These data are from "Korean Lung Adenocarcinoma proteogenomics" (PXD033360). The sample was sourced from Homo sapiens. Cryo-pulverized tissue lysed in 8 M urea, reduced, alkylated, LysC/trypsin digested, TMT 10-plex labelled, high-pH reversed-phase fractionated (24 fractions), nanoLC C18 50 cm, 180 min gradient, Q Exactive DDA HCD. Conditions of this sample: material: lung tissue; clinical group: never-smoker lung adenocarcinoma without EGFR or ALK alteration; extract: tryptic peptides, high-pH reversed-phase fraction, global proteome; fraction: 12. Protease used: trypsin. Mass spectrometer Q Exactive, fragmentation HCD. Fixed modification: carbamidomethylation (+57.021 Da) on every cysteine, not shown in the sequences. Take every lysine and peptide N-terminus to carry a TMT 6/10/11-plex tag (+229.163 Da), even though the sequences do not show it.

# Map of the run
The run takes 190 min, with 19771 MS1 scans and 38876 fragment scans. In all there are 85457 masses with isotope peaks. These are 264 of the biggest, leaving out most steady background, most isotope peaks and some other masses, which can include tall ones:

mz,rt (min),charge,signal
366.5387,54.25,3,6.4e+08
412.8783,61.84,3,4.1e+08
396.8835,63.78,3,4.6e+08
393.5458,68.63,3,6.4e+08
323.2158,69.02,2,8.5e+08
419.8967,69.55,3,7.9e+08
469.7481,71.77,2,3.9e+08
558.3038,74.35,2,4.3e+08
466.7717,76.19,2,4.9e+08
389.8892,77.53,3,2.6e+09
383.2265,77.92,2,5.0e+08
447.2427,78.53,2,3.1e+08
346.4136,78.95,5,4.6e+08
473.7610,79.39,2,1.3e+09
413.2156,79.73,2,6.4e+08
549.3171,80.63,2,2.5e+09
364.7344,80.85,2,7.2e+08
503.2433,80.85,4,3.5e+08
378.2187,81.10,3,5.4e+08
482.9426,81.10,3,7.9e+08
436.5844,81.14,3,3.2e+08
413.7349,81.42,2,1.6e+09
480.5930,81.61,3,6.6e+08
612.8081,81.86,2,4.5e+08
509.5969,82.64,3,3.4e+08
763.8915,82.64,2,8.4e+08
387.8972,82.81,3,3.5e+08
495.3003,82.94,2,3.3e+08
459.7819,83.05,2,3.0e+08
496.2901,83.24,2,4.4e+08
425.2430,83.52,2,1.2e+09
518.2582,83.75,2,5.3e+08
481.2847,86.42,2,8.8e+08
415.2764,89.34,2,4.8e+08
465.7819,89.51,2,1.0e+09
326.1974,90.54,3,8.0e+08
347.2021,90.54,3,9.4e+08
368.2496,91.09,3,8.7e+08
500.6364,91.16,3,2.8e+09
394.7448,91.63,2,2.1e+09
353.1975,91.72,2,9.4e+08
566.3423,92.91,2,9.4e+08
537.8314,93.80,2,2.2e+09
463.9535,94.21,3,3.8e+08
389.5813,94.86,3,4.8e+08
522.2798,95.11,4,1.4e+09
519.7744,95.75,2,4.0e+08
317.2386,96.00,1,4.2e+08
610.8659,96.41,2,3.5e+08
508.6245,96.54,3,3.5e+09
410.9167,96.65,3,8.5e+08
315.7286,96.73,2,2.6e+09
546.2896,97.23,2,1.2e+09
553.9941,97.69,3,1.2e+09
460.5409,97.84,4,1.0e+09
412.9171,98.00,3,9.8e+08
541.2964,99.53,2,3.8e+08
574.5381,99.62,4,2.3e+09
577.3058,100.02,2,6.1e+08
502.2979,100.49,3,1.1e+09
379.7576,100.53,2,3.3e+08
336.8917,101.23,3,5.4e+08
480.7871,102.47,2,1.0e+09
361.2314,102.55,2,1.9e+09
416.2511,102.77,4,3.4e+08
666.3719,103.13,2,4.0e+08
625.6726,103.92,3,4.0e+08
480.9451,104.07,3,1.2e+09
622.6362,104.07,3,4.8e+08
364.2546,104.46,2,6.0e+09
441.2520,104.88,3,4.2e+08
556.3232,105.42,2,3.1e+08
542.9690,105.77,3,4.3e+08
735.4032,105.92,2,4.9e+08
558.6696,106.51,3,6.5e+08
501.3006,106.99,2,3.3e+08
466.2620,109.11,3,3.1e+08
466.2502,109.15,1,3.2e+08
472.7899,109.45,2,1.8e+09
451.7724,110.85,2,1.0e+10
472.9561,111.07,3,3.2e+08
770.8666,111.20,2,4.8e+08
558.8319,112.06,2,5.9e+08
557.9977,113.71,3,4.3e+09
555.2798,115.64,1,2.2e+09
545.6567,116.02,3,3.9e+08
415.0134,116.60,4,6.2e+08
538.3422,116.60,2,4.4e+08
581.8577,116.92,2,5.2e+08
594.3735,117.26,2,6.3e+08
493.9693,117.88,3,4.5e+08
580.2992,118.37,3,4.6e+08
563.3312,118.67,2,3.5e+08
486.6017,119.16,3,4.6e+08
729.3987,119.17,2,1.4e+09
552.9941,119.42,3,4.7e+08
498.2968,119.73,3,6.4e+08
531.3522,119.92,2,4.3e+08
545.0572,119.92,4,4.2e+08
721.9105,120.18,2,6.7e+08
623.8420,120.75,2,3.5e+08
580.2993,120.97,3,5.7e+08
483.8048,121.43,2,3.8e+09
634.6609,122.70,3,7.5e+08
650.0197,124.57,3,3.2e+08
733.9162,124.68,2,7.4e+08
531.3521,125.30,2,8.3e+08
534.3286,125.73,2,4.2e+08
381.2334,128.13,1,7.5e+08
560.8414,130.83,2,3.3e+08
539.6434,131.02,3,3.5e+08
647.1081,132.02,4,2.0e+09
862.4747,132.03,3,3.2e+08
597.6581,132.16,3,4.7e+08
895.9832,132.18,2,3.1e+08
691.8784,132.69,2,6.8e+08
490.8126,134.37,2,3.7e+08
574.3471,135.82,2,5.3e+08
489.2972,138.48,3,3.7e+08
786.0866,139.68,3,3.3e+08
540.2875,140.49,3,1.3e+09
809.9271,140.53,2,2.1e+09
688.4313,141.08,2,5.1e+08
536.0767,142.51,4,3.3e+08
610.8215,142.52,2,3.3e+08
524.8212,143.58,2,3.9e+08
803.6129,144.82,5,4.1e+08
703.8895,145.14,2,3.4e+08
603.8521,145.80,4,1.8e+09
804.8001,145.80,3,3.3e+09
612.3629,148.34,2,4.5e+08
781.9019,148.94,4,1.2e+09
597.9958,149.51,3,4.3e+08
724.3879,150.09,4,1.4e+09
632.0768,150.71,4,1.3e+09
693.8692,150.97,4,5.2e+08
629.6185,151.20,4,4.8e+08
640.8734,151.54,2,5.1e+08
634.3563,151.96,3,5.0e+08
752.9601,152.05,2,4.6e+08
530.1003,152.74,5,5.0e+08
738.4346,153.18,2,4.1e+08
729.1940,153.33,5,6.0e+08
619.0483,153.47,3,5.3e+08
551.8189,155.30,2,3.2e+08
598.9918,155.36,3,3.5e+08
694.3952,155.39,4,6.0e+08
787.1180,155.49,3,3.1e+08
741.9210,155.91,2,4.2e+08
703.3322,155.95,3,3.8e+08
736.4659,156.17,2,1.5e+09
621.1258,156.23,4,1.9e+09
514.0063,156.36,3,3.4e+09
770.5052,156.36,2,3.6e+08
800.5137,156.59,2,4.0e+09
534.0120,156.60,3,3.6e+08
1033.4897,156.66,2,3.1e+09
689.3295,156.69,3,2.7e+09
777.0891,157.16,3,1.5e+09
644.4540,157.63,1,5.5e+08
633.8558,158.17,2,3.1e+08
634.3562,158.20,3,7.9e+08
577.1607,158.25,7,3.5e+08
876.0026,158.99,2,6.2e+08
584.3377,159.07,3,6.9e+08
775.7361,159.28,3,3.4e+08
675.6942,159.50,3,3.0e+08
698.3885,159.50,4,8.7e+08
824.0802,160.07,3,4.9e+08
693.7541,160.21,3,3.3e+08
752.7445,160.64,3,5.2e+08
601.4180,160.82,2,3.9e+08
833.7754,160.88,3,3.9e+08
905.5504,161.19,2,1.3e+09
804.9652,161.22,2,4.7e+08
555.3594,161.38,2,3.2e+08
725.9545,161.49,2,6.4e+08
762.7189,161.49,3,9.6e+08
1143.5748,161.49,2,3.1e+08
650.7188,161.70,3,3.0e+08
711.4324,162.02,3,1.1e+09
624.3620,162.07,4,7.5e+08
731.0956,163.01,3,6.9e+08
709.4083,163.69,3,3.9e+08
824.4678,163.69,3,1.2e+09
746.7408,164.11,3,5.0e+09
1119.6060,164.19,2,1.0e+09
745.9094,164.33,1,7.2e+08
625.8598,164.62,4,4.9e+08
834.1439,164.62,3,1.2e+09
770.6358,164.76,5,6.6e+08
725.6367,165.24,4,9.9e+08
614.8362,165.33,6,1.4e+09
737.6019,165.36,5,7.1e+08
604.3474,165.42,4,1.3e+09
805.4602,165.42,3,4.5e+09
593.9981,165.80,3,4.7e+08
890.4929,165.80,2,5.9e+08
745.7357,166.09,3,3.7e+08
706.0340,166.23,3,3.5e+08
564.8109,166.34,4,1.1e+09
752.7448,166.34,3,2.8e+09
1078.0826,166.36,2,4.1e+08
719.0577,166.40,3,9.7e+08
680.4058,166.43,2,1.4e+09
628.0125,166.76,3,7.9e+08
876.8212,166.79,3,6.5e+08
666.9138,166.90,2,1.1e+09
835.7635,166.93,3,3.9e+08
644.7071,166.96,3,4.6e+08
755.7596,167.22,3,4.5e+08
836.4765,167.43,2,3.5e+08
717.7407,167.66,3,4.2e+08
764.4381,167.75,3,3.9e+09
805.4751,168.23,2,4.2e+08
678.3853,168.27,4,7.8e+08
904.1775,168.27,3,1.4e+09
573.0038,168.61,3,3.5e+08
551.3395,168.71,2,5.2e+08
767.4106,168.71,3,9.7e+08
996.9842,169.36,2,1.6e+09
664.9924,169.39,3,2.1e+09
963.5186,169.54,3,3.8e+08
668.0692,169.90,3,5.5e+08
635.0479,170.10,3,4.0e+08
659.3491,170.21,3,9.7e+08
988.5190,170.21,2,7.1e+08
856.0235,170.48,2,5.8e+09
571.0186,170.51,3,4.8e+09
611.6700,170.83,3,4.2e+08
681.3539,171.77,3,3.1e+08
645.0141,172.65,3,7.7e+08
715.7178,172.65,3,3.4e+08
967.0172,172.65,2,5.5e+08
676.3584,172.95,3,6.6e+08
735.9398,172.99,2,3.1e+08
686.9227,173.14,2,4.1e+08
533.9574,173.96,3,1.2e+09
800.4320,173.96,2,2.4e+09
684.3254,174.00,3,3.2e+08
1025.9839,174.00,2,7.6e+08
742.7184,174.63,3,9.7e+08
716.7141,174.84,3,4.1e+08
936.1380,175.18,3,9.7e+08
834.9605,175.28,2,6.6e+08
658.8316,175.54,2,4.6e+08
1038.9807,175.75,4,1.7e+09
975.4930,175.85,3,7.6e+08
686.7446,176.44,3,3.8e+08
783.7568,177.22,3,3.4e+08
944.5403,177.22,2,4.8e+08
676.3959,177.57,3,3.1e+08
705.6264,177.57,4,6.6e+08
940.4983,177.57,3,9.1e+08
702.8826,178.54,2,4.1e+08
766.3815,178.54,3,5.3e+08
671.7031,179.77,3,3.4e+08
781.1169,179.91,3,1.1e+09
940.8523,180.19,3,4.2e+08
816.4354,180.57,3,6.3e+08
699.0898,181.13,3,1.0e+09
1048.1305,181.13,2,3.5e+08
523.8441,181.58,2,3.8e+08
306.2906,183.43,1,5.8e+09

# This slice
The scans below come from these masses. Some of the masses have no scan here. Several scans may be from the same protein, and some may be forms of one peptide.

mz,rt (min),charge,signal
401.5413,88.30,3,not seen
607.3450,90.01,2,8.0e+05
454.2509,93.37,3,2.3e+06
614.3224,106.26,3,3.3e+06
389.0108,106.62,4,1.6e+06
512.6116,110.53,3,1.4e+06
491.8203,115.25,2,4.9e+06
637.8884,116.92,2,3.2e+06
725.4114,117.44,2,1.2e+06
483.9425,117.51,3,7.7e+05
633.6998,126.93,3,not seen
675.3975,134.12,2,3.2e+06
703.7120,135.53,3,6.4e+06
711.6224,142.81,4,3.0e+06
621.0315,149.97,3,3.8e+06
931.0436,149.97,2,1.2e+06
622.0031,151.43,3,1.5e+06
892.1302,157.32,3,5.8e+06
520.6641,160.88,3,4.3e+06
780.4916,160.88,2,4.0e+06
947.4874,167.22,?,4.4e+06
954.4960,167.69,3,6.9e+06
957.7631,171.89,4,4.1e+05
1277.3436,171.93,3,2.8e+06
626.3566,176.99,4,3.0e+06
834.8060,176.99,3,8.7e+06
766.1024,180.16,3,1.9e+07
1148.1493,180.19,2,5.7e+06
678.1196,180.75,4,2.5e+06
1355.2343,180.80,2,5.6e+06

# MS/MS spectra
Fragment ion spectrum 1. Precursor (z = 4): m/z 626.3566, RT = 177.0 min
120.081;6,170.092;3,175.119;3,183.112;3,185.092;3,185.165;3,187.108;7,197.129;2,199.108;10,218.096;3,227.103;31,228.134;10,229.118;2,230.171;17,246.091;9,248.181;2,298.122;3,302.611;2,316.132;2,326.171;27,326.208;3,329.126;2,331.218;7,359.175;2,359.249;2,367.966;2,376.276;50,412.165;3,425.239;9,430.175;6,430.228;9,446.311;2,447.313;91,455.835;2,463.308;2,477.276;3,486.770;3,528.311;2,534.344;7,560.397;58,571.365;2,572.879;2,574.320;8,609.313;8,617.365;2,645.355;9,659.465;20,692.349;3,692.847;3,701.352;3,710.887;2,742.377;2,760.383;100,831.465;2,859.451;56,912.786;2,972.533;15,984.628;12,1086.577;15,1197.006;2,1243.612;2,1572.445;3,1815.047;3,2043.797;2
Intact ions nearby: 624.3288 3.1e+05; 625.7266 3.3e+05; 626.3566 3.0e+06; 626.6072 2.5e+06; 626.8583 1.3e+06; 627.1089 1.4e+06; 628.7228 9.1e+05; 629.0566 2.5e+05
Rank 1: TWGADVINMTTVPEVVLAK (0.99)
Fragment assignments: 376.276 [y1], 447.313 [y2], 560.397 [y3], 659.465 [y4], 984.628 [y7], 331.218 [b1], 574.320 [b3], 645.355 [b4], 760.383 [b5], 859.451 [b6], 972.533 [b7], 1086.577 [b8], 359.249 [y1-NH3], 742.377 [b5-H2O], 617.365 [a4], 197.129 [internal VP], 199.108 [internal PE-CO], 218.096 [internal NM-CO], 227.103 [internal PE], 228.134 [internal IN], 229.118 [internal EV], 246.091 [internal NM], 326.171 [internal VPE], 359.175 [internal INM], 425.239 [internal VPEV], 430.175 [internal WGAD], 230.171 [cleaved tag]

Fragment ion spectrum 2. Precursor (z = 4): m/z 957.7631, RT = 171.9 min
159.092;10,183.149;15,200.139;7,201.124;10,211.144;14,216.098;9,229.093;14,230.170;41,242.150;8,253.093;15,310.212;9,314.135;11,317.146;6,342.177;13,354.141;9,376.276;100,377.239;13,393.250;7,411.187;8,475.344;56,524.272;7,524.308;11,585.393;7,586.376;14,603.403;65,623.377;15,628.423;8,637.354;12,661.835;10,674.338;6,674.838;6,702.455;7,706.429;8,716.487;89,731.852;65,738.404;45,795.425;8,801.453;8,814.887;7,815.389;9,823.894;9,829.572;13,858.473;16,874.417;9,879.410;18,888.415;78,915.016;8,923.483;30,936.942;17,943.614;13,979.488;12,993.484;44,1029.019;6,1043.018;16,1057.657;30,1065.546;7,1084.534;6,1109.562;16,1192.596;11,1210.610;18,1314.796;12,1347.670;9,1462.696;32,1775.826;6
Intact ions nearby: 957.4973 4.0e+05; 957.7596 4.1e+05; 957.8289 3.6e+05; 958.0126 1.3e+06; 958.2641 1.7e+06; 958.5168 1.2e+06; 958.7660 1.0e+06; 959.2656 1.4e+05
Rank 1: FFVDGQWTHDPSEPIVTSQLGTVNNIIQVK (0.99)
Fragment assignments: 376.276 [y1], 475.344 [y2], 603.403 [y3], 716.487 [y4], 829.572 [y5], 943.614 [y6], 1057.657 [y7], 1314.796 [y10], 377.239 [b1], 524.308 [b2], 623.377 [b3], 738.404 [b4], 795.425 [b5], 923.483 [b6], 1109.562 [b7], 1210.610 [b8], 1347.670 [b9], 674.338 [b9^2+], 1462.696 [b10], 731.852 [b10^2+], 823.894 [b12^2+], 1775.826 [b13], 888.415 [b13^2+], 936.942 [b14^2+], 993.484 [b15^2+], 1043.018 [b16^2+], 585.393 [y3-H2O], 586.376 [y3-NH3], 1192.596 [b8-H2O], 814.887 [b12-H2O^2+], 815.389 [b12-NH3^2+], 879.410 [b13-H2O^2+], 1084.534 [b17-H2O^2+], 183.149 [internal PI-CO], 201.124 [internal VT], 211.144 [internal PI], 216.098 [internal SQ], 229.093 [internal NN], 242.150 [internal QL], 253.093 [internal HD], 310.212 [internal PIV], 314.135 [internal PSE], 317.146 [internal TSQ], 342.177 [internal NNI], 354.141 [internal THD], 411.187 [internal PSEP], 524.272 [internal PSEPI], 159.092 [imm. W], 230.170 [cleaved tag], 674.838 [b9^2+ isotope]

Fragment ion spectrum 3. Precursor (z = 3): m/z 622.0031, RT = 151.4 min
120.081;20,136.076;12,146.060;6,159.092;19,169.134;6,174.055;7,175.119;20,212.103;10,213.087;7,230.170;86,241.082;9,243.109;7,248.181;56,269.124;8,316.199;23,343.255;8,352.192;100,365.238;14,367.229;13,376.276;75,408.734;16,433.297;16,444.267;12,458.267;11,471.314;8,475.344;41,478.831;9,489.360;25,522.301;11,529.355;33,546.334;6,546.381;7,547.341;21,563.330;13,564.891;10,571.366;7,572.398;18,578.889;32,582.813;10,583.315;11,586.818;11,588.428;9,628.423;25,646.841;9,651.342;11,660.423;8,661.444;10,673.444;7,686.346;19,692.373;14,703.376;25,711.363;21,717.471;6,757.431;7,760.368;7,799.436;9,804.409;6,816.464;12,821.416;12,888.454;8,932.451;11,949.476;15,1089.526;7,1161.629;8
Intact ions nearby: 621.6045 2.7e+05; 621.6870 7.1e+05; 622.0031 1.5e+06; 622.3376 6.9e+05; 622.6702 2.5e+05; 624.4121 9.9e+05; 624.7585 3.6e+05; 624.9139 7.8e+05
Rank 1: RAMDLVQEEFLQR (0.99)
Fragment assignments: 175.119 [y1], 563.330 [y4], 692.373 [y5], 821.416 [y6], 949.476 [y7], 1161.629 [y9], 703.376 [b4], 352.192 [b4^2+], 816.464 [b5], 408.734 [b5^2+], 458.267 [b6^2+], 522.301 [b7^2+], 586.818 [b8^2+], 651.342 [b9^2+], 932.451 [y7-NH3], 686.346 [b4-NH3], 799.436 [b5-NH3], 120.081 [imm. F], 230.170 [cleaved tag]
Likely co-fragmented peptide: IIDDSDSNLSVVK/3 at m/z 621.68, with 376.276 [y1], 475.344 [y2], 571.366 [b3], 661.444 [y4], 888.454 [b6], 1089.526 [b8]

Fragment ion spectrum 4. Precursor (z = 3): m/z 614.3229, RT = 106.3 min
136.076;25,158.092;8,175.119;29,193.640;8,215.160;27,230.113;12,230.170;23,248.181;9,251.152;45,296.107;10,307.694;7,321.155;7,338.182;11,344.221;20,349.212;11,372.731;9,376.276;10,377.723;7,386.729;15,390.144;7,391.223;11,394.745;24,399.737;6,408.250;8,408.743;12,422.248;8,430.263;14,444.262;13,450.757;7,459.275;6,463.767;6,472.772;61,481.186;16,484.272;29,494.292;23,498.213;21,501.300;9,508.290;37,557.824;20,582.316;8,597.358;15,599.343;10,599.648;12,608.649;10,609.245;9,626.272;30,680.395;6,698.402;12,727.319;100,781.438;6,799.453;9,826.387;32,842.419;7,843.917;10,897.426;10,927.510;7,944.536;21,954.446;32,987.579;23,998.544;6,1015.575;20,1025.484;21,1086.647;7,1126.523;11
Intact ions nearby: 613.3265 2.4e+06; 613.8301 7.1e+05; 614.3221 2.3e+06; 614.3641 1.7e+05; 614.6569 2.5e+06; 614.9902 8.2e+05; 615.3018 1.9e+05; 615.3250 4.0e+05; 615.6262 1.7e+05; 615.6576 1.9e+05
Rank 1: RDLTTAGAVTQCYR (0.99)
Fragment assignments: 175.119 [y1], 338.182 [y2], 498.213 [y3], 626.272 [y4], 727.319 [y5], 826.387 [y6], 897.426 [y7], 954.446 [y8], 1025.484 [y9], 1126.523 [y10], 193.640 [b1^2+], 501.300 [b2], 251.152 [b2^2+], 307.694 [b3^2+], 408.743 [b5^2+], 444.262 [b6^2+], 944.536 [b7], 472.772 [b7^2+], 1015.575 [b8], 508.290 [b8^2+], 557.824 [b9^2+], 158.092 [y1-NH3], 321.155 [y2-NH3], 481.186 [y3-NH3], 609.245 [y4-NH3], 484.272 [b2-NH3], 597.358 [b3-NH3], 698.402 [b4-NH3], 349.212 [b4-H2O^2+], 799.453 [b5-NH3], 399.737 [b5-H2O^2+], 927.510 [b7-NH3], 463.767 [b7-H2O^2+], 998.544 [b8-NH3], 599.343 [b10-H2O^2+], 987.579 [a8], 608.649 [precursor-NH3^3+], 230.113 [internal TQ], 390.144 [internal TQC], 136.076 [imm. Y], 230.170 [cleaved tag]

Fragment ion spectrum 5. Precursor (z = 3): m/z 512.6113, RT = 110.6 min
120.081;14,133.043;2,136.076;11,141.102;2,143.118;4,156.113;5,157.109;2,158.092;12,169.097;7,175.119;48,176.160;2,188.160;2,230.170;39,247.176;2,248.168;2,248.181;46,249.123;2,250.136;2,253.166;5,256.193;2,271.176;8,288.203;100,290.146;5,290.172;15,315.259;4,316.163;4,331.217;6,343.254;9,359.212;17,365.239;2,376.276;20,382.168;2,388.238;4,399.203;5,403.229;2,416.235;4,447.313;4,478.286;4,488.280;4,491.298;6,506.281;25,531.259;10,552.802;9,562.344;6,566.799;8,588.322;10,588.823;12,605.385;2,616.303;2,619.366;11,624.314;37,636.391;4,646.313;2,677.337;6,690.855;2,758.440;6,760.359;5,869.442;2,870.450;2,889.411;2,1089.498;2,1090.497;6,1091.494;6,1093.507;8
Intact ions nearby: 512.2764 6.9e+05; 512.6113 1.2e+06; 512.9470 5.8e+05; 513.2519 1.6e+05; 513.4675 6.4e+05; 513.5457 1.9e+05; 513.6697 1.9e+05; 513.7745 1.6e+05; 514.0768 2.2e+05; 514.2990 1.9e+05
Rank 1: EFLRNNEDLR selected as M+1 (0.99)
Fragment assignments: 175.119 [y1], 288.203 [y2], 403.229 [y3], 646.313 [y5], 760.359 [y6], 359.212 [b1], 506.281 [b2], 619.366 [b3], 388.238 [b4^2+], 566.799 [b7^2+], 624.314 [b8^2+], 157.109 [y1-H2O], 158.092 [y1-NH3], 271.176 [y2-NH3], 758.440 [b4-NH3], 331.217 [a1], 478.286 [a2], 120.081 [imm. F], 230.170 [cleaved tag]

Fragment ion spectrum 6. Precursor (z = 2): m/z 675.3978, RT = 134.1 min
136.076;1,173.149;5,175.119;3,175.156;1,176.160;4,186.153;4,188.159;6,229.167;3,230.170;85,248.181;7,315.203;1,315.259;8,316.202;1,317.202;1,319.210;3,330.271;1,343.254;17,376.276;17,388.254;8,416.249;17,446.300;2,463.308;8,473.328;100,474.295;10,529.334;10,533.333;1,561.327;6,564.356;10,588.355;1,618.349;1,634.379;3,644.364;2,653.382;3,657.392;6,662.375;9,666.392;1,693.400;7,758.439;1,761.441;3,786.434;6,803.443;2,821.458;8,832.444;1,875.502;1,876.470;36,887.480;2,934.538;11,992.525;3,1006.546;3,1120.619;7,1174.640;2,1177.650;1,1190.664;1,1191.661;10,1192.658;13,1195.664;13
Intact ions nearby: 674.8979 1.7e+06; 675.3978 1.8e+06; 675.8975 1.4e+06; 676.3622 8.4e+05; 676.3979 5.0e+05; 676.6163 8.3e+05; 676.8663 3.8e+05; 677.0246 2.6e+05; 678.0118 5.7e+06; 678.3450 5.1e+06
Rank 1: WLQETSK (0.99)
Fragment assignments: 376.276 [y1], 463.308 [y2], 564.356 [y3], 693.400 [y4], 821.458 [y5], 934.538 [y6], 416.249 [b1], 529.334 [b2], 657.392 [b3], 786.434 [b4], 887.480 [b5], 803.443 [y5-H2O], 388.254 [a1], 758.439 [a4], 666.392 [precursor-H2O^2+], 230.170 [cleaved tag]

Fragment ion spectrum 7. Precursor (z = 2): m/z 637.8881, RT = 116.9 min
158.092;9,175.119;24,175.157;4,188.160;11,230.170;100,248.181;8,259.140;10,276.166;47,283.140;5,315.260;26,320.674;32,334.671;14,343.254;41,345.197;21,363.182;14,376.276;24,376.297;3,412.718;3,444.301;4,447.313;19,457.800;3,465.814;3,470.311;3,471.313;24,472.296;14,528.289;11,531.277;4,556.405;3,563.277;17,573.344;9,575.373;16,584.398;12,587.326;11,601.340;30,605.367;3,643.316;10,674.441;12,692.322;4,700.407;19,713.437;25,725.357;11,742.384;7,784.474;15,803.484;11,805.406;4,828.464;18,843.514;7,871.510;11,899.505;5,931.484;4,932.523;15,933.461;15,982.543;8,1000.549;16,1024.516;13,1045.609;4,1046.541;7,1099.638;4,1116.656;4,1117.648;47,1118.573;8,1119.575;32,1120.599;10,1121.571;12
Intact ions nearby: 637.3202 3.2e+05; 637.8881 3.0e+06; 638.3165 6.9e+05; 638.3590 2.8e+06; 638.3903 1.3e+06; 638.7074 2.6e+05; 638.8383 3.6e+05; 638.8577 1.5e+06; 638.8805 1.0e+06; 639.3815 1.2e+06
Rank 1: LEEVQAK (0.99)
Fragment assignments: 376.276 [y1], 447.313 [y2], 575.373 [y3], 674.441 [y4], 803.484 [y5], 932.523 [y6], 343.254 [b1], 472.296 [b2], 601.340 [b3], 700.407 [b4], 828.464 [b5], 899.505 [b6], 315.260 [a1], 444.301 [a2], 573.344 [a3], 871.510 [a6], 230.170 [cleaved tag]

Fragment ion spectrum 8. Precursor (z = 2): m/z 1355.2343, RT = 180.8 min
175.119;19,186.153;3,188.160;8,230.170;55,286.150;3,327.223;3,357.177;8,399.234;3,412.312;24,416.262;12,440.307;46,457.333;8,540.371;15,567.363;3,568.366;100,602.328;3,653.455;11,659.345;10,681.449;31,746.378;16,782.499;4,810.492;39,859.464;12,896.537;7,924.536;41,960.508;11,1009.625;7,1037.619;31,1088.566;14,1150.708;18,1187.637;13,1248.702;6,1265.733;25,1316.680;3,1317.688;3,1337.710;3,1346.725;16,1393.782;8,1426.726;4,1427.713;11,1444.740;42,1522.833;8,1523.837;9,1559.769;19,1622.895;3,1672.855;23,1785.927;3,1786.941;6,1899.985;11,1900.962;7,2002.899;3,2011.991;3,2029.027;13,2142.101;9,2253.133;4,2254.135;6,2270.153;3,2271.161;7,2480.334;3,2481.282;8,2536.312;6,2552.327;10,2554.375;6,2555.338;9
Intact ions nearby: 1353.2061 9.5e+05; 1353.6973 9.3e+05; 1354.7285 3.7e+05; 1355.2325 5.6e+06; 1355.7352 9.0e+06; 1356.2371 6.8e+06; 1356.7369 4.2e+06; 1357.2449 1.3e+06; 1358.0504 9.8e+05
Rank 1: PLQIENIIDQEVQTLSGGELQR (0.99)
Fragment assignments: 175.119 [y1], 416.262 [y3], 602.328 [y5], 659.345 [y6], 746.378 [y7], 859.464 [y8], 960.508 [y9], 1088.566 [y10], 1187.637 [y11], 1316.680 [y12], 1444.740 [y13], 1559.769 [y14], 1672.855 [y15], 1785.927 [y16], 1899.985 [y17], 2029.027 [y18], 2142.101 [y19], 2270.153 [y20], 327.223 [b1], 440.307 [b2], 568.366 [b3], 681.449 [b4], 810.492 [b5], 924.536 [b6], 1037.619 [b7], 1150.708 [b8], 1265.733 [b9], 1393.782 [b10], 1522.833 [b11], 286.150 [y2-NH3], 399.234 [y3-NH3], 1426.726 [y13-H2O], 1427.713 [y13-NH3], 2011.991 [y18-NH3], 2253.133 [y20-NH3], 1248.702 [b9-NH3], 412.312 [a2], 540.371 [a3], 653.455 [a4], 782.499 [a5], 896.537 [a6], 1009.625 [a7], 1346.725 [precursor-NH3^2+], 357.177 [internal IEN], 230.170 [cleaved tag], 1317.688 [y12 isotope], 1523.837 [b11 isotope], 1786.941 [y16 isotope], 2254.135 [y20-NH3 isotope], 2271.161 [y20 isotope]

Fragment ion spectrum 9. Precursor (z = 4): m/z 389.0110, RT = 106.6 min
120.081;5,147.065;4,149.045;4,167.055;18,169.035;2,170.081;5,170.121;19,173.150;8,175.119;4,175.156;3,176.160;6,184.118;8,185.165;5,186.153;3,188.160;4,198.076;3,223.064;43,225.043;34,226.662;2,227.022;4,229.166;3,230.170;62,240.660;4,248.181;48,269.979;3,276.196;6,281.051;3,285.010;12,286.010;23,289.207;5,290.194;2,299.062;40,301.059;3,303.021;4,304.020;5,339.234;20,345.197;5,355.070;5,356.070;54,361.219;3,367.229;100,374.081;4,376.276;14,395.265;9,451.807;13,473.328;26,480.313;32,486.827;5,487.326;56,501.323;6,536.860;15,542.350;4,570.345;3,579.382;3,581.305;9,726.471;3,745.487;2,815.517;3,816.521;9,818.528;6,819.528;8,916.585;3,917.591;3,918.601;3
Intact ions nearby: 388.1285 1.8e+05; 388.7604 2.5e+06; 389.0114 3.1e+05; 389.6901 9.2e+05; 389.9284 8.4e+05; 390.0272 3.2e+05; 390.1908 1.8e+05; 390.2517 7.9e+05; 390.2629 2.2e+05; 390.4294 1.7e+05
Rank 1: HLPEKIK selected as M+1 (0.75)
Fragment assignments: 376.276 [y1], 536.860 [y5^2+], 367.229 [b1], 184.118 [b1^2+], 480.313 [b2], 240.660 [b2^2+], 339.234 [a1], 230.170 [cleaved tag]

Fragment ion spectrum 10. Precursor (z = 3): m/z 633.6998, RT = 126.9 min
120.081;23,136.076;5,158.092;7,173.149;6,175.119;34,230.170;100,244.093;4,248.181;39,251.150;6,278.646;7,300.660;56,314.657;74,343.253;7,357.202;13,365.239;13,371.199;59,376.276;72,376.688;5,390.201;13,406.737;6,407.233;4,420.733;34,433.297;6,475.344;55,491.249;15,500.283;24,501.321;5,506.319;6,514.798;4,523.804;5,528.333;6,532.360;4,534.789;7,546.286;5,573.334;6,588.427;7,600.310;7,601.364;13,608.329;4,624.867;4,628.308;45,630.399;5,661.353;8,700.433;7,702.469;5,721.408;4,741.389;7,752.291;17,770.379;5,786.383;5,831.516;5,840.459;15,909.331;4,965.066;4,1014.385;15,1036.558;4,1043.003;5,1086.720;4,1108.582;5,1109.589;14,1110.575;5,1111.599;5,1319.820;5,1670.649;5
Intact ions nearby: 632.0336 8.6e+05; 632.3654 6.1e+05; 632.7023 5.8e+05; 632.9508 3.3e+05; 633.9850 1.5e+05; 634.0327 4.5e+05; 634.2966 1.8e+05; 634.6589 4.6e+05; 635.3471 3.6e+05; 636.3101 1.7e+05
Rank 1: CTHLVVEENIVK (0.99)
Fragment assignments: 376.276 [y1], 475.344 [y2], 588.427 [y3], 702.469 [y4], 831.516 [y5], 390.201 [b1], 491.249 [b2], 628.308 [b3], 314.657 [b3^2+], 741.389 [b4], 371.199 [b4^2+], 840.459 [b5], 420.733 [b5^2+], 534.789 [b7^2+], 600.310 [a3], 244.093 [internal EN], 251.150 [internal HL], 230.170 [cleaved tag]

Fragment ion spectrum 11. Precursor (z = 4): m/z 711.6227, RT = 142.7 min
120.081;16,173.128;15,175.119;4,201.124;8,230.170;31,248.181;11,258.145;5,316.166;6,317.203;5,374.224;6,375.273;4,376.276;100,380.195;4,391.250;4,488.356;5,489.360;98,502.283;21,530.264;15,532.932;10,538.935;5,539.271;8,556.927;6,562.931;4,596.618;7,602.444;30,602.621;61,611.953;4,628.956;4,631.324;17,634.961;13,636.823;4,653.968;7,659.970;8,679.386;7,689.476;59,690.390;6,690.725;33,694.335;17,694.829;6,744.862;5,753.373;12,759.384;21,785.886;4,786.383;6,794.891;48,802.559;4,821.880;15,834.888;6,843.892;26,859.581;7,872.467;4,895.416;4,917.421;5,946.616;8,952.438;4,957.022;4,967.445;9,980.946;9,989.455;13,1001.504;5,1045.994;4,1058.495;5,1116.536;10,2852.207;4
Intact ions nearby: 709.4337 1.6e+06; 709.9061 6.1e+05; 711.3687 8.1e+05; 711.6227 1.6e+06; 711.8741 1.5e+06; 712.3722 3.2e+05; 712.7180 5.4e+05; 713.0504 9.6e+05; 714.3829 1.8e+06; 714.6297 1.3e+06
Rank 1: SGQEQIEDRDTM[Oxidation]DFSGLSLIK (0.90)
Fragment assignments: 376.276 [y1], 489.360 [y2], 602.444 [y3], 689.476 [y4], 802.559 [y5], 859.581 [y6], 946.616 [y7], 317.203 [b1], 374.224 [b2], 502.283 [b3], 631.324 [b4], 759.384 [b5], 872.467 [b6], 1001.504 [b7], 1116.536 [b8], 636.823 [b9^2+], 694.335 [b10^2+], 744.862 [b11^2+], 173.128 [internal LS-CO], 201.124 [internal LS], 258.145 [internal SGL], 120.081 [imm. F], 230.170 [cleaved tag]

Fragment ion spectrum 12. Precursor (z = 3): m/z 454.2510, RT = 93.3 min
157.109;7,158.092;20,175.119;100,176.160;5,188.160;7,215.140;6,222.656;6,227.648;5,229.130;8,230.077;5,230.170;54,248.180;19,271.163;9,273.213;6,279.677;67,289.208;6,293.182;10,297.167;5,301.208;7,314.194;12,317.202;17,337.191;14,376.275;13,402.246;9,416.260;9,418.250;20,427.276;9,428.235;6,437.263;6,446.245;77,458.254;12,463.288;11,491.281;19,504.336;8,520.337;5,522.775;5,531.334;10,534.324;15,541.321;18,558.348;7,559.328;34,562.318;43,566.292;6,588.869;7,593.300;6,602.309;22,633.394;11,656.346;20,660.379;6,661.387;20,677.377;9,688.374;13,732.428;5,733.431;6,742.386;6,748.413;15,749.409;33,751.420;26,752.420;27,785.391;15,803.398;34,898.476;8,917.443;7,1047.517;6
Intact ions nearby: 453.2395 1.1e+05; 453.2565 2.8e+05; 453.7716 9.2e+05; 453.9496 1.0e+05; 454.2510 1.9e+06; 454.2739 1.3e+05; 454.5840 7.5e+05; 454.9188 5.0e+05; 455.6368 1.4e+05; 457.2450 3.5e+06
Rank 1: SELEDNIRR (0.99)
Fragment assignments: 175.119 [y1], 222.656 [y3^2+], 558.348 [y4], 279.677 [y4^2+], 337.191 [y5^2+], 458.254 [y7^2+], 522.775 [y8^2+], 317.202 [b1], 446.245 [b2], 559.328 [b3], 688.374 [b4], 803.398 [b5], 917.443 [b6], 157.109 [y1-H2O], 158.092 [y1-NH3], 314.194 [y2-NH3], 427.276 [y3-NH3], 271.163 [y4-NH3^2+], 656.346 [y5-NH3], 898.476 [y7-NH3], 428.235 [b2-H2O], 541.321 [b3-H2O], 785.391 [b5-H2O], 289.208 [a1], 418.250 [a2], 531.334 [a3], 660.379 [a4], 230.077 [internal DN], 230.170 [cleaved tag]

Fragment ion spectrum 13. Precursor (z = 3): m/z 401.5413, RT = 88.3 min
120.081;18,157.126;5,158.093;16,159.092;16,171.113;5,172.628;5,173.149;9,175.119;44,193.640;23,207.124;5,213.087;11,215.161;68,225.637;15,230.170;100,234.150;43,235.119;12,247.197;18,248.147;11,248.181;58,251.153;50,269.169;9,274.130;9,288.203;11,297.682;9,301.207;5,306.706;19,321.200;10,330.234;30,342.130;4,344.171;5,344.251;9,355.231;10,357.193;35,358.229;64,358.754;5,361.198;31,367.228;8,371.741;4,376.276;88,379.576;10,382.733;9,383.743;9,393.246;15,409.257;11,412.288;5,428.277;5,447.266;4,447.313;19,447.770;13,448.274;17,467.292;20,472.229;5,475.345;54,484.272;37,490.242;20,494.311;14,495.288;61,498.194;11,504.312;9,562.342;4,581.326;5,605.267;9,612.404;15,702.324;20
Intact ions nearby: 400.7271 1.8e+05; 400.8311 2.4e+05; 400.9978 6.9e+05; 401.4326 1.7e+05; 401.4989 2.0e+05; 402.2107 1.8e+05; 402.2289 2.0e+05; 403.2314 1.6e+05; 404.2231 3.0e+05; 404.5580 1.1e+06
Rank 1: RDPDEWR (0.99)
Fragment assignments: 175.119 [y1], 361.198 [y2], 490.242 [y3], 605.267 [y4], 702.324 [y5], 193.640 [b1^2+], 251.153 [b2^2+], 357.193 [b4^2+], 158.093 [y1-NH3], 344.171 [y2-NH3], 472.229 [y3-H2O], 484.272 [b2-NH3], 581.326 [b3-NH3], 342.130 [internal PDE], 159.092 [imm. W], 230.170 [cleaved tag]

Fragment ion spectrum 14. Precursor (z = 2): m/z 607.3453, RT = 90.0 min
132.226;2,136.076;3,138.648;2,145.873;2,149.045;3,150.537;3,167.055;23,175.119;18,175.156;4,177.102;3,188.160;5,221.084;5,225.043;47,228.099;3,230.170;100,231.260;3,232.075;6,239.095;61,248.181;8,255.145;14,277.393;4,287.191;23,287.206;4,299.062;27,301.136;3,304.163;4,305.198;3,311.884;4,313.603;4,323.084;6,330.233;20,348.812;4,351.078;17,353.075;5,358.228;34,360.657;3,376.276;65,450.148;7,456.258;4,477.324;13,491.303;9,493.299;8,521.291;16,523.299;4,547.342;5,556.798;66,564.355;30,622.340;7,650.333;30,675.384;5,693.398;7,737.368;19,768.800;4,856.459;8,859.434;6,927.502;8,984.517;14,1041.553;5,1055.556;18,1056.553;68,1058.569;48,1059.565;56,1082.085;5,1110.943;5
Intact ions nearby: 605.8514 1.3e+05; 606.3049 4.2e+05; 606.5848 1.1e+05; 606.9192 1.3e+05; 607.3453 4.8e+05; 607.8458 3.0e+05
Rank 1: GAYESTK (0.99)
Fragment assignments: 376.276 [y1], 477.324 [y2], 564.355 [y3], 693.398 [y4], 856.459 [y5], 927.502 [y6], 287.191 [b1], 358.228 [b2], 521.291 [b3], 650.333 [b4], 737.368 [b5], 675.384 [y4-H2O], 330.233 [a2], 493.299 [a3], 622.340 [a4], 136.076 [imm. Y], 230.170 [cleaved tag]

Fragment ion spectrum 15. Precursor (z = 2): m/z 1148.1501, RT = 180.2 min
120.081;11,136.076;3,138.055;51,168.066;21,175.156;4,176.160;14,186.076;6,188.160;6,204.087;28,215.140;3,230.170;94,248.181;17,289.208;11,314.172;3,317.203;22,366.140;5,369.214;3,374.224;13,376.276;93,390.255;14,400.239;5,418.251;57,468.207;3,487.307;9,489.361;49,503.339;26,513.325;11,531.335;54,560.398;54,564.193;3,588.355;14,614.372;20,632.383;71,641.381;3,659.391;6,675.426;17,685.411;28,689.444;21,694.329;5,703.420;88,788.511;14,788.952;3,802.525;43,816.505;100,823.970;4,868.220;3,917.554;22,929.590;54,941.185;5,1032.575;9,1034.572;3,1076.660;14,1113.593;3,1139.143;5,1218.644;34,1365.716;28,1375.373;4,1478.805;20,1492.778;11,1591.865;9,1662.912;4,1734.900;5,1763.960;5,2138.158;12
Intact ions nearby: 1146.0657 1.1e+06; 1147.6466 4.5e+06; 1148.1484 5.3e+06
Rank 1: STITALLFGEDDLEALK selected as M+1 (0.99)
Fragment assignments: 376.276 [y1], 489.361 [y2], 560.398 [y3], 689.444 [y4], 802.525 [y5], 917.554 [y6], 1032.575 [y7], 1218.644 [y9], 1365.716 [y10], 1478.805 [y11], 1662.912 [y13], 1763.960 [y14], 317.203 [b1], 418.251 [b2], 531.335 [b3], 632.383 [b4], 703.420 [b5], 816.505 [b6], 929.590 [b7], 1076.660 [b8], 1492.778 [b12], 1734.900 [b14], 400.239 [b2-H2O], 513.325 [b3-H2O], 614.372 [b4-H2O], 685.411 [b5-H2O], 289.208 [a1], 390.255 [a2], 503.339 [a3], 675.426 [a5], 788.511 [a6], 1139.143 [precursor-NH3^2+], 215.140 [internal TI], 314.172 [internal LEA], 120.081 [imm. F], 230.170 [cleaved tag]

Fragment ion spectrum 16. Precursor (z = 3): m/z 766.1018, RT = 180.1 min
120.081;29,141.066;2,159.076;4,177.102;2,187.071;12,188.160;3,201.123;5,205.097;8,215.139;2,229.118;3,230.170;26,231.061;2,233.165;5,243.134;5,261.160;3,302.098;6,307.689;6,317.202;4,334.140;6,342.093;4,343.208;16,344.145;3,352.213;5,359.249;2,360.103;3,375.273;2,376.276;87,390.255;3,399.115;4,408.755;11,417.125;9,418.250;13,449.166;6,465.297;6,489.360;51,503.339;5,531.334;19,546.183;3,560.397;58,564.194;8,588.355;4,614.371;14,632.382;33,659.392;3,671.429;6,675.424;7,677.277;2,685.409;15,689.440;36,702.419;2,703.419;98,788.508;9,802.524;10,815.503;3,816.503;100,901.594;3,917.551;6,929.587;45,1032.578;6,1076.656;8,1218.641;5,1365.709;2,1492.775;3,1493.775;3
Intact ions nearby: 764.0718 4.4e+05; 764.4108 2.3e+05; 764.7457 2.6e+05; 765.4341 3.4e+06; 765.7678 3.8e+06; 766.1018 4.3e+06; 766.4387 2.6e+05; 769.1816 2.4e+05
Rank 1: STITALLFGEDDLEALK selected as M+2 (0.99)
Fragment assignments: 376.276 [y1], 489.360 [y2], 560.397 [y3], 689.440 [y4], 802.524 [y5], 917.551 [y6], 1032.578 [y7], 1218.641 [y9], 1365.709 [y10], 317.202 [b1], 418.250 [b2], 531.334 [b3], 632.382 [b4], 703.419 [b5], 816.503 [b6], 929.587 [b7], 1076.656 [b8], 1492.775 [b12], 359.249 [y1-NH3], 671.429 [y4-H2O], 614.371 [b4-H2O], 685.409 [b5-H2O], 390.255 [a2], 503.339 [a3], 675.424 [a5], 788.508 [a6], 901.594 [a7], 159.076 [internal GE-CO], 177.102 [internal FG-CO], 187.071 [internal GE], 201.123 [internal DL-CO], 205.097 [internal FG], 215.139 [internal TI], 229.118 [internal DL], 231.061 [internal DD], 233.165 [internal LF-CO], 243.134 [internal LE], 261.160 [internal LF], 302.098 [internal GED], 334.140 [internal FGE], 342.093 [internal EDD-H2O], 344.145 [internal DDL], 360.103 [internal EDD], 417.125 [internal GEDD], 449.166 [internal FGED], 120.081 [imm. F], 230.170 [cleaved tag], 1493.775 [b12 isotope]

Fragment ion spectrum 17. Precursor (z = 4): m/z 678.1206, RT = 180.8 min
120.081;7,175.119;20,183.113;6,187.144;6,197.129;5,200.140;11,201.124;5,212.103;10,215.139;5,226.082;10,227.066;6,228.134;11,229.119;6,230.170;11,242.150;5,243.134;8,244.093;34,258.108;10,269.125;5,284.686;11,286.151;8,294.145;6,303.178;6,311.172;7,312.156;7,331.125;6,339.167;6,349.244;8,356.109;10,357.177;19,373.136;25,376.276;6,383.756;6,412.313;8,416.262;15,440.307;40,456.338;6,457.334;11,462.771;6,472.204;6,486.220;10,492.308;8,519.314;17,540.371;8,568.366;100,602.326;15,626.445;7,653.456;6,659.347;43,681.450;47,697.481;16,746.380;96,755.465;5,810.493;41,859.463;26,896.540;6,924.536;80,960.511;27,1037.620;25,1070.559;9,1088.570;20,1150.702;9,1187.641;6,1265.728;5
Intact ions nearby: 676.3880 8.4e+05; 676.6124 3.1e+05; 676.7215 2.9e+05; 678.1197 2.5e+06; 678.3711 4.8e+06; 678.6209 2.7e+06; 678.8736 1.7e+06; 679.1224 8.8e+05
Same neutral mass as scan 8, at another charge and at about the same time. Shared peaks include that scan's y3, y5, y6, y7, y8, y9, y10 and y11.
Rank 1: PLQIENIIDQEVQTLSGGELQR (0.99)
Fragment assignments: 175.119 [y1], 303.178 [y2], 416.262 [y3], 602.326 [y5], 659.347 [y6], 746.380 [y7], 859.463 [y8], 960.511 [y9], 1088.570 [y10], 1187.641 [y11], 440.307 [b2], 568.366 [b3], 681.450 [b4], 810.493 [b5], 924.536 [b6], 1037.620 [b7], 1150.702 [b8], 1265.728 [b9], 286.151 [y2-NH3], 1070.559 [y10-H2O], 412.313 [a2], 540.371 [a3], 653.456 [a4], 896.540 [a6], 183.113 [internal LS-H2O], 187.144 [internal TL-CO], 197.129 [internal TL-H2O], 200.140 [internal NI-CO], 201.124 [internal LS], 215.139 [internal TL], 226.082 [internal EN-H2O], 228.134 [internal NI], 229.119 [internal ID], 242.150 [internal LQ], 243.134 [internal IE], 244.093 [internal EN], 258.108 [internal QE], 331.125 [internal SGGE], 339.167 [internal IEN-H2O], 357.177 [internal IEN], 373.136 [internal DQE], 472.204 [internal DQEV], 486.220 [internal IDQE], 230.170 [cleaved tag]

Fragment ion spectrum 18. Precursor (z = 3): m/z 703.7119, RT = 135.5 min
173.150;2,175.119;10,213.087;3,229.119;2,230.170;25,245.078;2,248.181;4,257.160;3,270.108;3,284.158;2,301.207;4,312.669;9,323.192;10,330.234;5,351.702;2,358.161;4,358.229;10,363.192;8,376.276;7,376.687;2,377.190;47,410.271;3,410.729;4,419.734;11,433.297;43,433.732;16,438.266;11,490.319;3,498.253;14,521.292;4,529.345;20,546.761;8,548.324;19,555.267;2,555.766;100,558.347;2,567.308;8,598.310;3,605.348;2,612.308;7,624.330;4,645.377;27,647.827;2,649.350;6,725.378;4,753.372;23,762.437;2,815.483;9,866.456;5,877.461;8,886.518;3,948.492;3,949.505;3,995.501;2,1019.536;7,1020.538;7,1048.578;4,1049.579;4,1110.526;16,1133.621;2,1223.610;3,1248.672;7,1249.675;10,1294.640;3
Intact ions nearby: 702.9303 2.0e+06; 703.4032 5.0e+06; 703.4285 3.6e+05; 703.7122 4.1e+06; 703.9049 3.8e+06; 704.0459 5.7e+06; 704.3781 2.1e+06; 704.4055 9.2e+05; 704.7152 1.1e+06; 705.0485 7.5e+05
Rank 1: AHEGEIEDLALGPDGK (0.99)
Fragment assignments: 376.276 [y1], 433.297 [y2], 548.324 [y3], 645.377 [y4], 323.192 [y4^2+], 351.702 [y5^2+], 815.483 [y6], 886.518 [y7], 301.207 [b1], 438.266 [b2], 567.308 [b3], 284.158 [b3^2+], 624.330 [b4], 312.669 [b4^2+], 753.372 [b5], 377.190 [b5^2+], 866.456 [b6], 433.732 [b6^2+], 995.501 [b7], 498.253 [b7^2+], 1110.526 [b8], 555.766 [b8^2+], 1223.610 [b9], 612.308 [b9^2+], 1294.640 [b10], 647.827 [b10^2+], 546.761 [b8-H2O^2+], 410.271 [a2], 725.378 [a5], 213.087 [internal PD], 229.119 [internal DL], 245.078 [internal ED], 270.108 [internal GPD], 358.161 [internal IED], 230.170 [cleaved tag]

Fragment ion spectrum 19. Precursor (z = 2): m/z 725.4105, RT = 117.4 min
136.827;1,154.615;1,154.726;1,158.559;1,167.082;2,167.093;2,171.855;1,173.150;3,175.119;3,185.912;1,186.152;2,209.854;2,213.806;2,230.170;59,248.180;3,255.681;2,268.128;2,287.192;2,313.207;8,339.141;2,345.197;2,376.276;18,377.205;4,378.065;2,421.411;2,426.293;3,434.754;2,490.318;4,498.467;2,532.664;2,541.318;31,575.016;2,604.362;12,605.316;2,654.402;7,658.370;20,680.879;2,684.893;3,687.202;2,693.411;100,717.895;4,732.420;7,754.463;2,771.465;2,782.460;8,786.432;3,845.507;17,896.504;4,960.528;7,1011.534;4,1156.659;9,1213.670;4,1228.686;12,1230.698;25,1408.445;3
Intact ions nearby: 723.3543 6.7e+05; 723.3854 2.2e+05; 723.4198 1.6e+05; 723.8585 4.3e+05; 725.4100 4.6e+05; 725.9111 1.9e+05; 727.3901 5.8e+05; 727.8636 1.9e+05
Rank 1: M[Oxidation]LDLQNNK (0.99)
Fragment assignments: 376.276 [y1], 490.318 [y2], 604.362 [y3], 732.420 [y4], 845.507 [y5], 960.528 [y6], 377.205 [b1], 605.316 [b3], 426.293 [b2-CH4SO], 541.318 [b3-CH4SO], 654.402 [b4-CH4SO], 782.460 [b5-CH4SO], 896.504 [b6-CH4SO], 693.411 [precursor-CH4SO^2+], 230.170 [cleaved tag]

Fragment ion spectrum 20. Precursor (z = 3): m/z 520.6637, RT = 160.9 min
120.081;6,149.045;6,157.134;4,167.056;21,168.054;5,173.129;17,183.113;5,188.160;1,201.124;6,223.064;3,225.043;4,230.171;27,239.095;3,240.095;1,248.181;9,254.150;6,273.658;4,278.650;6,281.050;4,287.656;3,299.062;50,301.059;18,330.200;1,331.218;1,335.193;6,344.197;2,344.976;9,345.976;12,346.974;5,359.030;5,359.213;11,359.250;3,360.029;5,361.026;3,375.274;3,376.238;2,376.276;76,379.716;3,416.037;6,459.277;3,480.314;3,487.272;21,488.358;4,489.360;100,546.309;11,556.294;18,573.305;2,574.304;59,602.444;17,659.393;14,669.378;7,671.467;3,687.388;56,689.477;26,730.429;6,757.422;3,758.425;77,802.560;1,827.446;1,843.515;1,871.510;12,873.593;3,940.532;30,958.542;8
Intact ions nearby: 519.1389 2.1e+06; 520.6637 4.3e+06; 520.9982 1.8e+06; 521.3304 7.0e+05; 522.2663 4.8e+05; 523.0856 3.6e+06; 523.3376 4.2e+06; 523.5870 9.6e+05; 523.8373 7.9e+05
Rank 1: EQSLALSILK (0.99)
Fragment assignments: 376.276 [y1], 489.360 [y2], 602.444 [y3], 689.477 [y4], 802.560 [y5], 873.593 [y6], 359.213 [b1], 487.272 [b2], 574.304 [b3], 687.388 [b4], 758.425 [b5], 871.510 [b6], 958.542 [b7], 359.250 [y1-NH3], 671.467 [y4-H2O], 556.294 [b3-H2O], 669.378 [b4-H2O], 940.532 [b7-H2O], 331.218 [a1], 459.277 [a2], 546.309 [a3], 659.393 [a4], 730.429 [a5], 843.515 [a6], 173.129 [internal SL-CO], 183.113 [internal SL-H2O], 201.124 [internal SL], 230.171 [cleaved tag]

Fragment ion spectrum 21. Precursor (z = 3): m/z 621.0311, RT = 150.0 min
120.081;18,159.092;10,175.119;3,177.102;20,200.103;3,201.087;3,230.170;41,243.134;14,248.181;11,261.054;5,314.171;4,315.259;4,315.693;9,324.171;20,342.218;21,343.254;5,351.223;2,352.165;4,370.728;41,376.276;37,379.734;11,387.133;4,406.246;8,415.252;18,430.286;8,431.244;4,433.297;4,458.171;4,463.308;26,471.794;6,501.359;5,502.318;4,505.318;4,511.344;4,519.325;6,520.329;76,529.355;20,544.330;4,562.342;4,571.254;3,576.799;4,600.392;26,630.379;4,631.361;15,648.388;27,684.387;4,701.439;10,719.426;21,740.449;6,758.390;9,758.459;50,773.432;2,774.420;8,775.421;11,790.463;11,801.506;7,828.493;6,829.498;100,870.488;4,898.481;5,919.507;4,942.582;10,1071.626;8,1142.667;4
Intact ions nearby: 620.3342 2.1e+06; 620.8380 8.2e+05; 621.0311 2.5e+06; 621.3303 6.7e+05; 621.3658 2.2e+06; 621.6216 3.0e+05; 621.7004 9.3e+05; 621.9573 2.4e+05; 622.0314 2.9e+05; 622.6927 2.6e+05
Rank 1: ISVATGALEAAQGSK (0.99)
Fragment assignments: 376.276 [y1], 463.308 [y2], 520.329 [y3], 648.388 [y4], 719.426 [y5], 790.463 [y6], 919.507 [y7], 343.254 [b1], 430.286 [b2], 529.355 [b3], 600.392 [b4], 701.439 [b5], 758.459 [b6], 829.498 [b7], 942.582 [b8], 1071.626 [b9], 1142.667 [b10], 502.318 [y3-H2O], 630.379 [y4-H2O], 315.693 [y4-H2O^2+], 773.432 [y6-NH3], 511.344 [b3-H2O], 740.449 [b6-H2O], 315.259 [a1], 501.359 [a3], 801.506 [a7], 200.103 [internal AQ], 201.087 [internal EA], 243.134 [internal LE], 314.171 [internal ALE], 230.170 [cleaved tag]

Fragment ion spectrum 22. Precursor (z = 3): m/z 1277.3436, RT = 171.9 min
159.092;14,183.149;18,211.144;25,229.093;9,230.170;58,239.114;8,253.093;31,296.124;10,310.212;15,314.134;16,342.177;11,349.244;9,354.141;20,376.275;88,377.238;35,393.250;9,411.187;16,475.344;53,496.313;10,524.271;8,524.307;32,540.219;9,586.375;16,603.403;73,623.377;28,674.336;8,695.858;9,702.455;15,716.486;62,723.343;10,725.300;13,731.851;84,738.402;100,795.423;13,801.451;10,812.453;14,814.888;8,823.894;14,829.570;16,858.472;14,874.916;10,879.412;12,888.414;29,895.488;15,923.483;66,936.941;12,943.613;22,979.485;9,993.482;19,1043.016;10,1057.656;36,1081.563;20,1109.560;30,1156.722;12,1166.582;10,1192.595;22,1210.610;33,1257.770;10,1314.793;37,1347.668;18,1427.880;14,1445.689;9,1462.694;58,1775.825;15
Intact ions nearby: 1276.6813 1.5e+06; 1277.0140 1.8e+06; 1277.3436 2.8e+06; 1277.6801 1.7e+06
Rank 1: FFVDGQWTHDPSEPIVTSQ[Deamidated]LGTVNNIIQVK selected as M+1 (0.60); or FFVDGQWTHDPSEPIVTSQLGTVNNIIQVK selected as M+2 (0.30)
A deamidated peptide is hard to tell from a heavier isotope of the unmodified one.
Fragment assignments, assuming the first: 376.275 [y1], 475.344 [y2], 603.403 [y3], 716.486 [y4], 829.570 [y5], 943.613 [y6], 1057.656 [y7], 1156.722 [y8], 1257.770 [y9], 1314.793 [y10], 1427.880 [y11], 377.238 [b1], 524.307 [b2], 623.377 [b3], 738.402 [b4], 795.423 [b5], 923.483 [b6], 1109.560 [b7], 1210.610 [b8], 1347.668 [b9], 674.336 [b9^2+], 1462.694 [b10], 731.851 [b10^2+], 823.894 [b12^2+], 1775.825 [b13], 888.414 [b13^2+], 936.941 [b14^2+], 993.482 [b15^2+], 1043.016 [b16^2+], 586.375 [y3-NH3], 1192.595 [b8-H2O], 723.343 [b10-NH3^2+], 814.888 [b12-H2O^2+], 879.412 [b13-H2O^2+], 349.244 [a1], 496.313 [a2], 895.488 [a6], 1081.563 [a7], 183.149 [internal PI-CO], 211.144 [internal PI], 229.093 [internal NN], 239.114 [internal TH], 253.093 [internal HD], 296.124 [internal PSE-H2O], 310.212 [internal PIV], 314.134 [internal PSE], 342.177 [internal NNI], 354.141 [internal THD], 411.187 [internal PSEP], 524.271 [internal PSEPI], 540.219 [internal WTHD], 159.092 [imm. W], 230.170 [cleaved tag]

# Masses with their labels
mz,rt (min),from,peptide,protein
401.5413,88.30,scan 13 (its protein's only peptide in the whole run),RDPDEWR,USE1 (rests on one peptide)
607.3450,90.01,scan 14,GAYESTK,ATM
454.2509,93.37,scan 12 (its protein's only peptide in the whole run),SELEDNIRR,APOL1 (rests on one peptide)
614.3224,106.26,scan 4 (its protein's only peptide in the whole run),RDLTTAGAVTQCYR,RPL18A (rests on one peptide)
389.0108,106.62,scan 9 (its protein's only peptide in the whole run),HLPEKIK selected as M+1 (uncertain),"SYTL2, if the peptide is right (rests on one peptide)"
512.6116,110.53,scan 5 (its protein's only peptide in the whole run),EFLRNNEDLR selected as M+1,CXorf38 (rests on one peptide)
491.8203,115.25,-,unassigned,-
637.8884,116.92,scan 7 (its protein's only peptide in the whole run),LEEVQAK,GALK2 (rests on one peptide)
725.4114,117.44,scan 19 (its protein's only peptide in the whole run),M[Oxidation]LDLQNNK,ASPN (rests on one peptide)
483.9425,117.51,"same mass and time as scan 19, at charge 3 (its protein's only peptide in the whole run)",M[Oxidation]LDLQNNK,ASPN (rests on one peptide)
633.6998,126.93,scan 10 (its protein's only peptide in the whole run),CTHLVVEENIVK,ECT2 (rests on one peptide)
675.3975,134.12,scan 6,WLQETSK,HCFC1
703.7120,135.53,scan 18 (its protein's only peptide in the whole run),AHEGEIEDLALGPDGK,PREB (rests on one peptide)
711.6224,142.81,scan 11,SGQEQIEDRDTM[Oxidation]DFSGLSLIK,HIP1R
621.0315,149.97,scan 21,ISVATGALEAAQGSK,HCFC1
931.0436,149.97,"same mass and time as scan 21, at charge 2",ISVATGALEAAQGSK,HCFC1
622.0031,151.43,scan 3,RAMDLVQEEFLQR,MYG1
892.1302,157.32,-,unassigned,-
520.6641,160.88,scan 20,EQSLALSILK,ATM
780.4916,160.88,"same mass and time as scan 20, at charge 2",EQSLALSILK,ATM
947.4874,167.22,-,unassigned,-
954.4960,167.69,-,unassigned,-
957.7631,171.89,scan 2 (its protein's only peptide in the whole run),FFVDGQWTHDPSEPIVTSQLGTVNNIIQVK,PRKAB1 (rests on one peptide)
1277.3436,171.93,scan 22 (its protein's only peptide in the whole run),FFVDGQWTHDPSEPIVTSQ[Deamidated]LGTVNNIIQVK selected as M+1 (uncertain),PRKAB1 (rests on one peptide)
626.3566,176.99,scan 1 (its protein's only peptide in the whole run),TWGADVINMTTVPEVVLAK,MTAP (rests on one peptide)
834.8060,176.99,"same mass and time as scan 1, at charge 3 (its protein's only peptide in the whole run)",TWGADVINMTTVPEVVLAK,MTAP (rests on one peptide)
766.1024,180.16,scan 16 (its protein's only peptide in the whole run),STITALLFGEDDLEALK selected as M+2,SGSM3 (rests on one peptide)
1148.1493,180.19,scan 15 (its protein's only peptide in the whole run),STITALLFGEDDLEALK selected as M+1,SGSM3 (rests on one peptide)
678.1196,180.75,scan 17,PLQIENIIDQEVQTLSGGELQR,ABCE1
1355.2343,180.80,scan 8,PLQIENIIDQEVQTLSGGELQR,ABCE1

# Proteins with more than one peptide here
- Scans 6 and 21: 2 peptides of Host cell factor 1 (HCFC1, P51610). These scans cover residues 1149-1163 and 1999-2005 of its 2035 residues.
- Scans 14 and 20: 2 peptides of Serine-protein kinase ATM (ATM, Q13315). These scans cover residues 301-307 and 2304-2313 of its 3056 residues.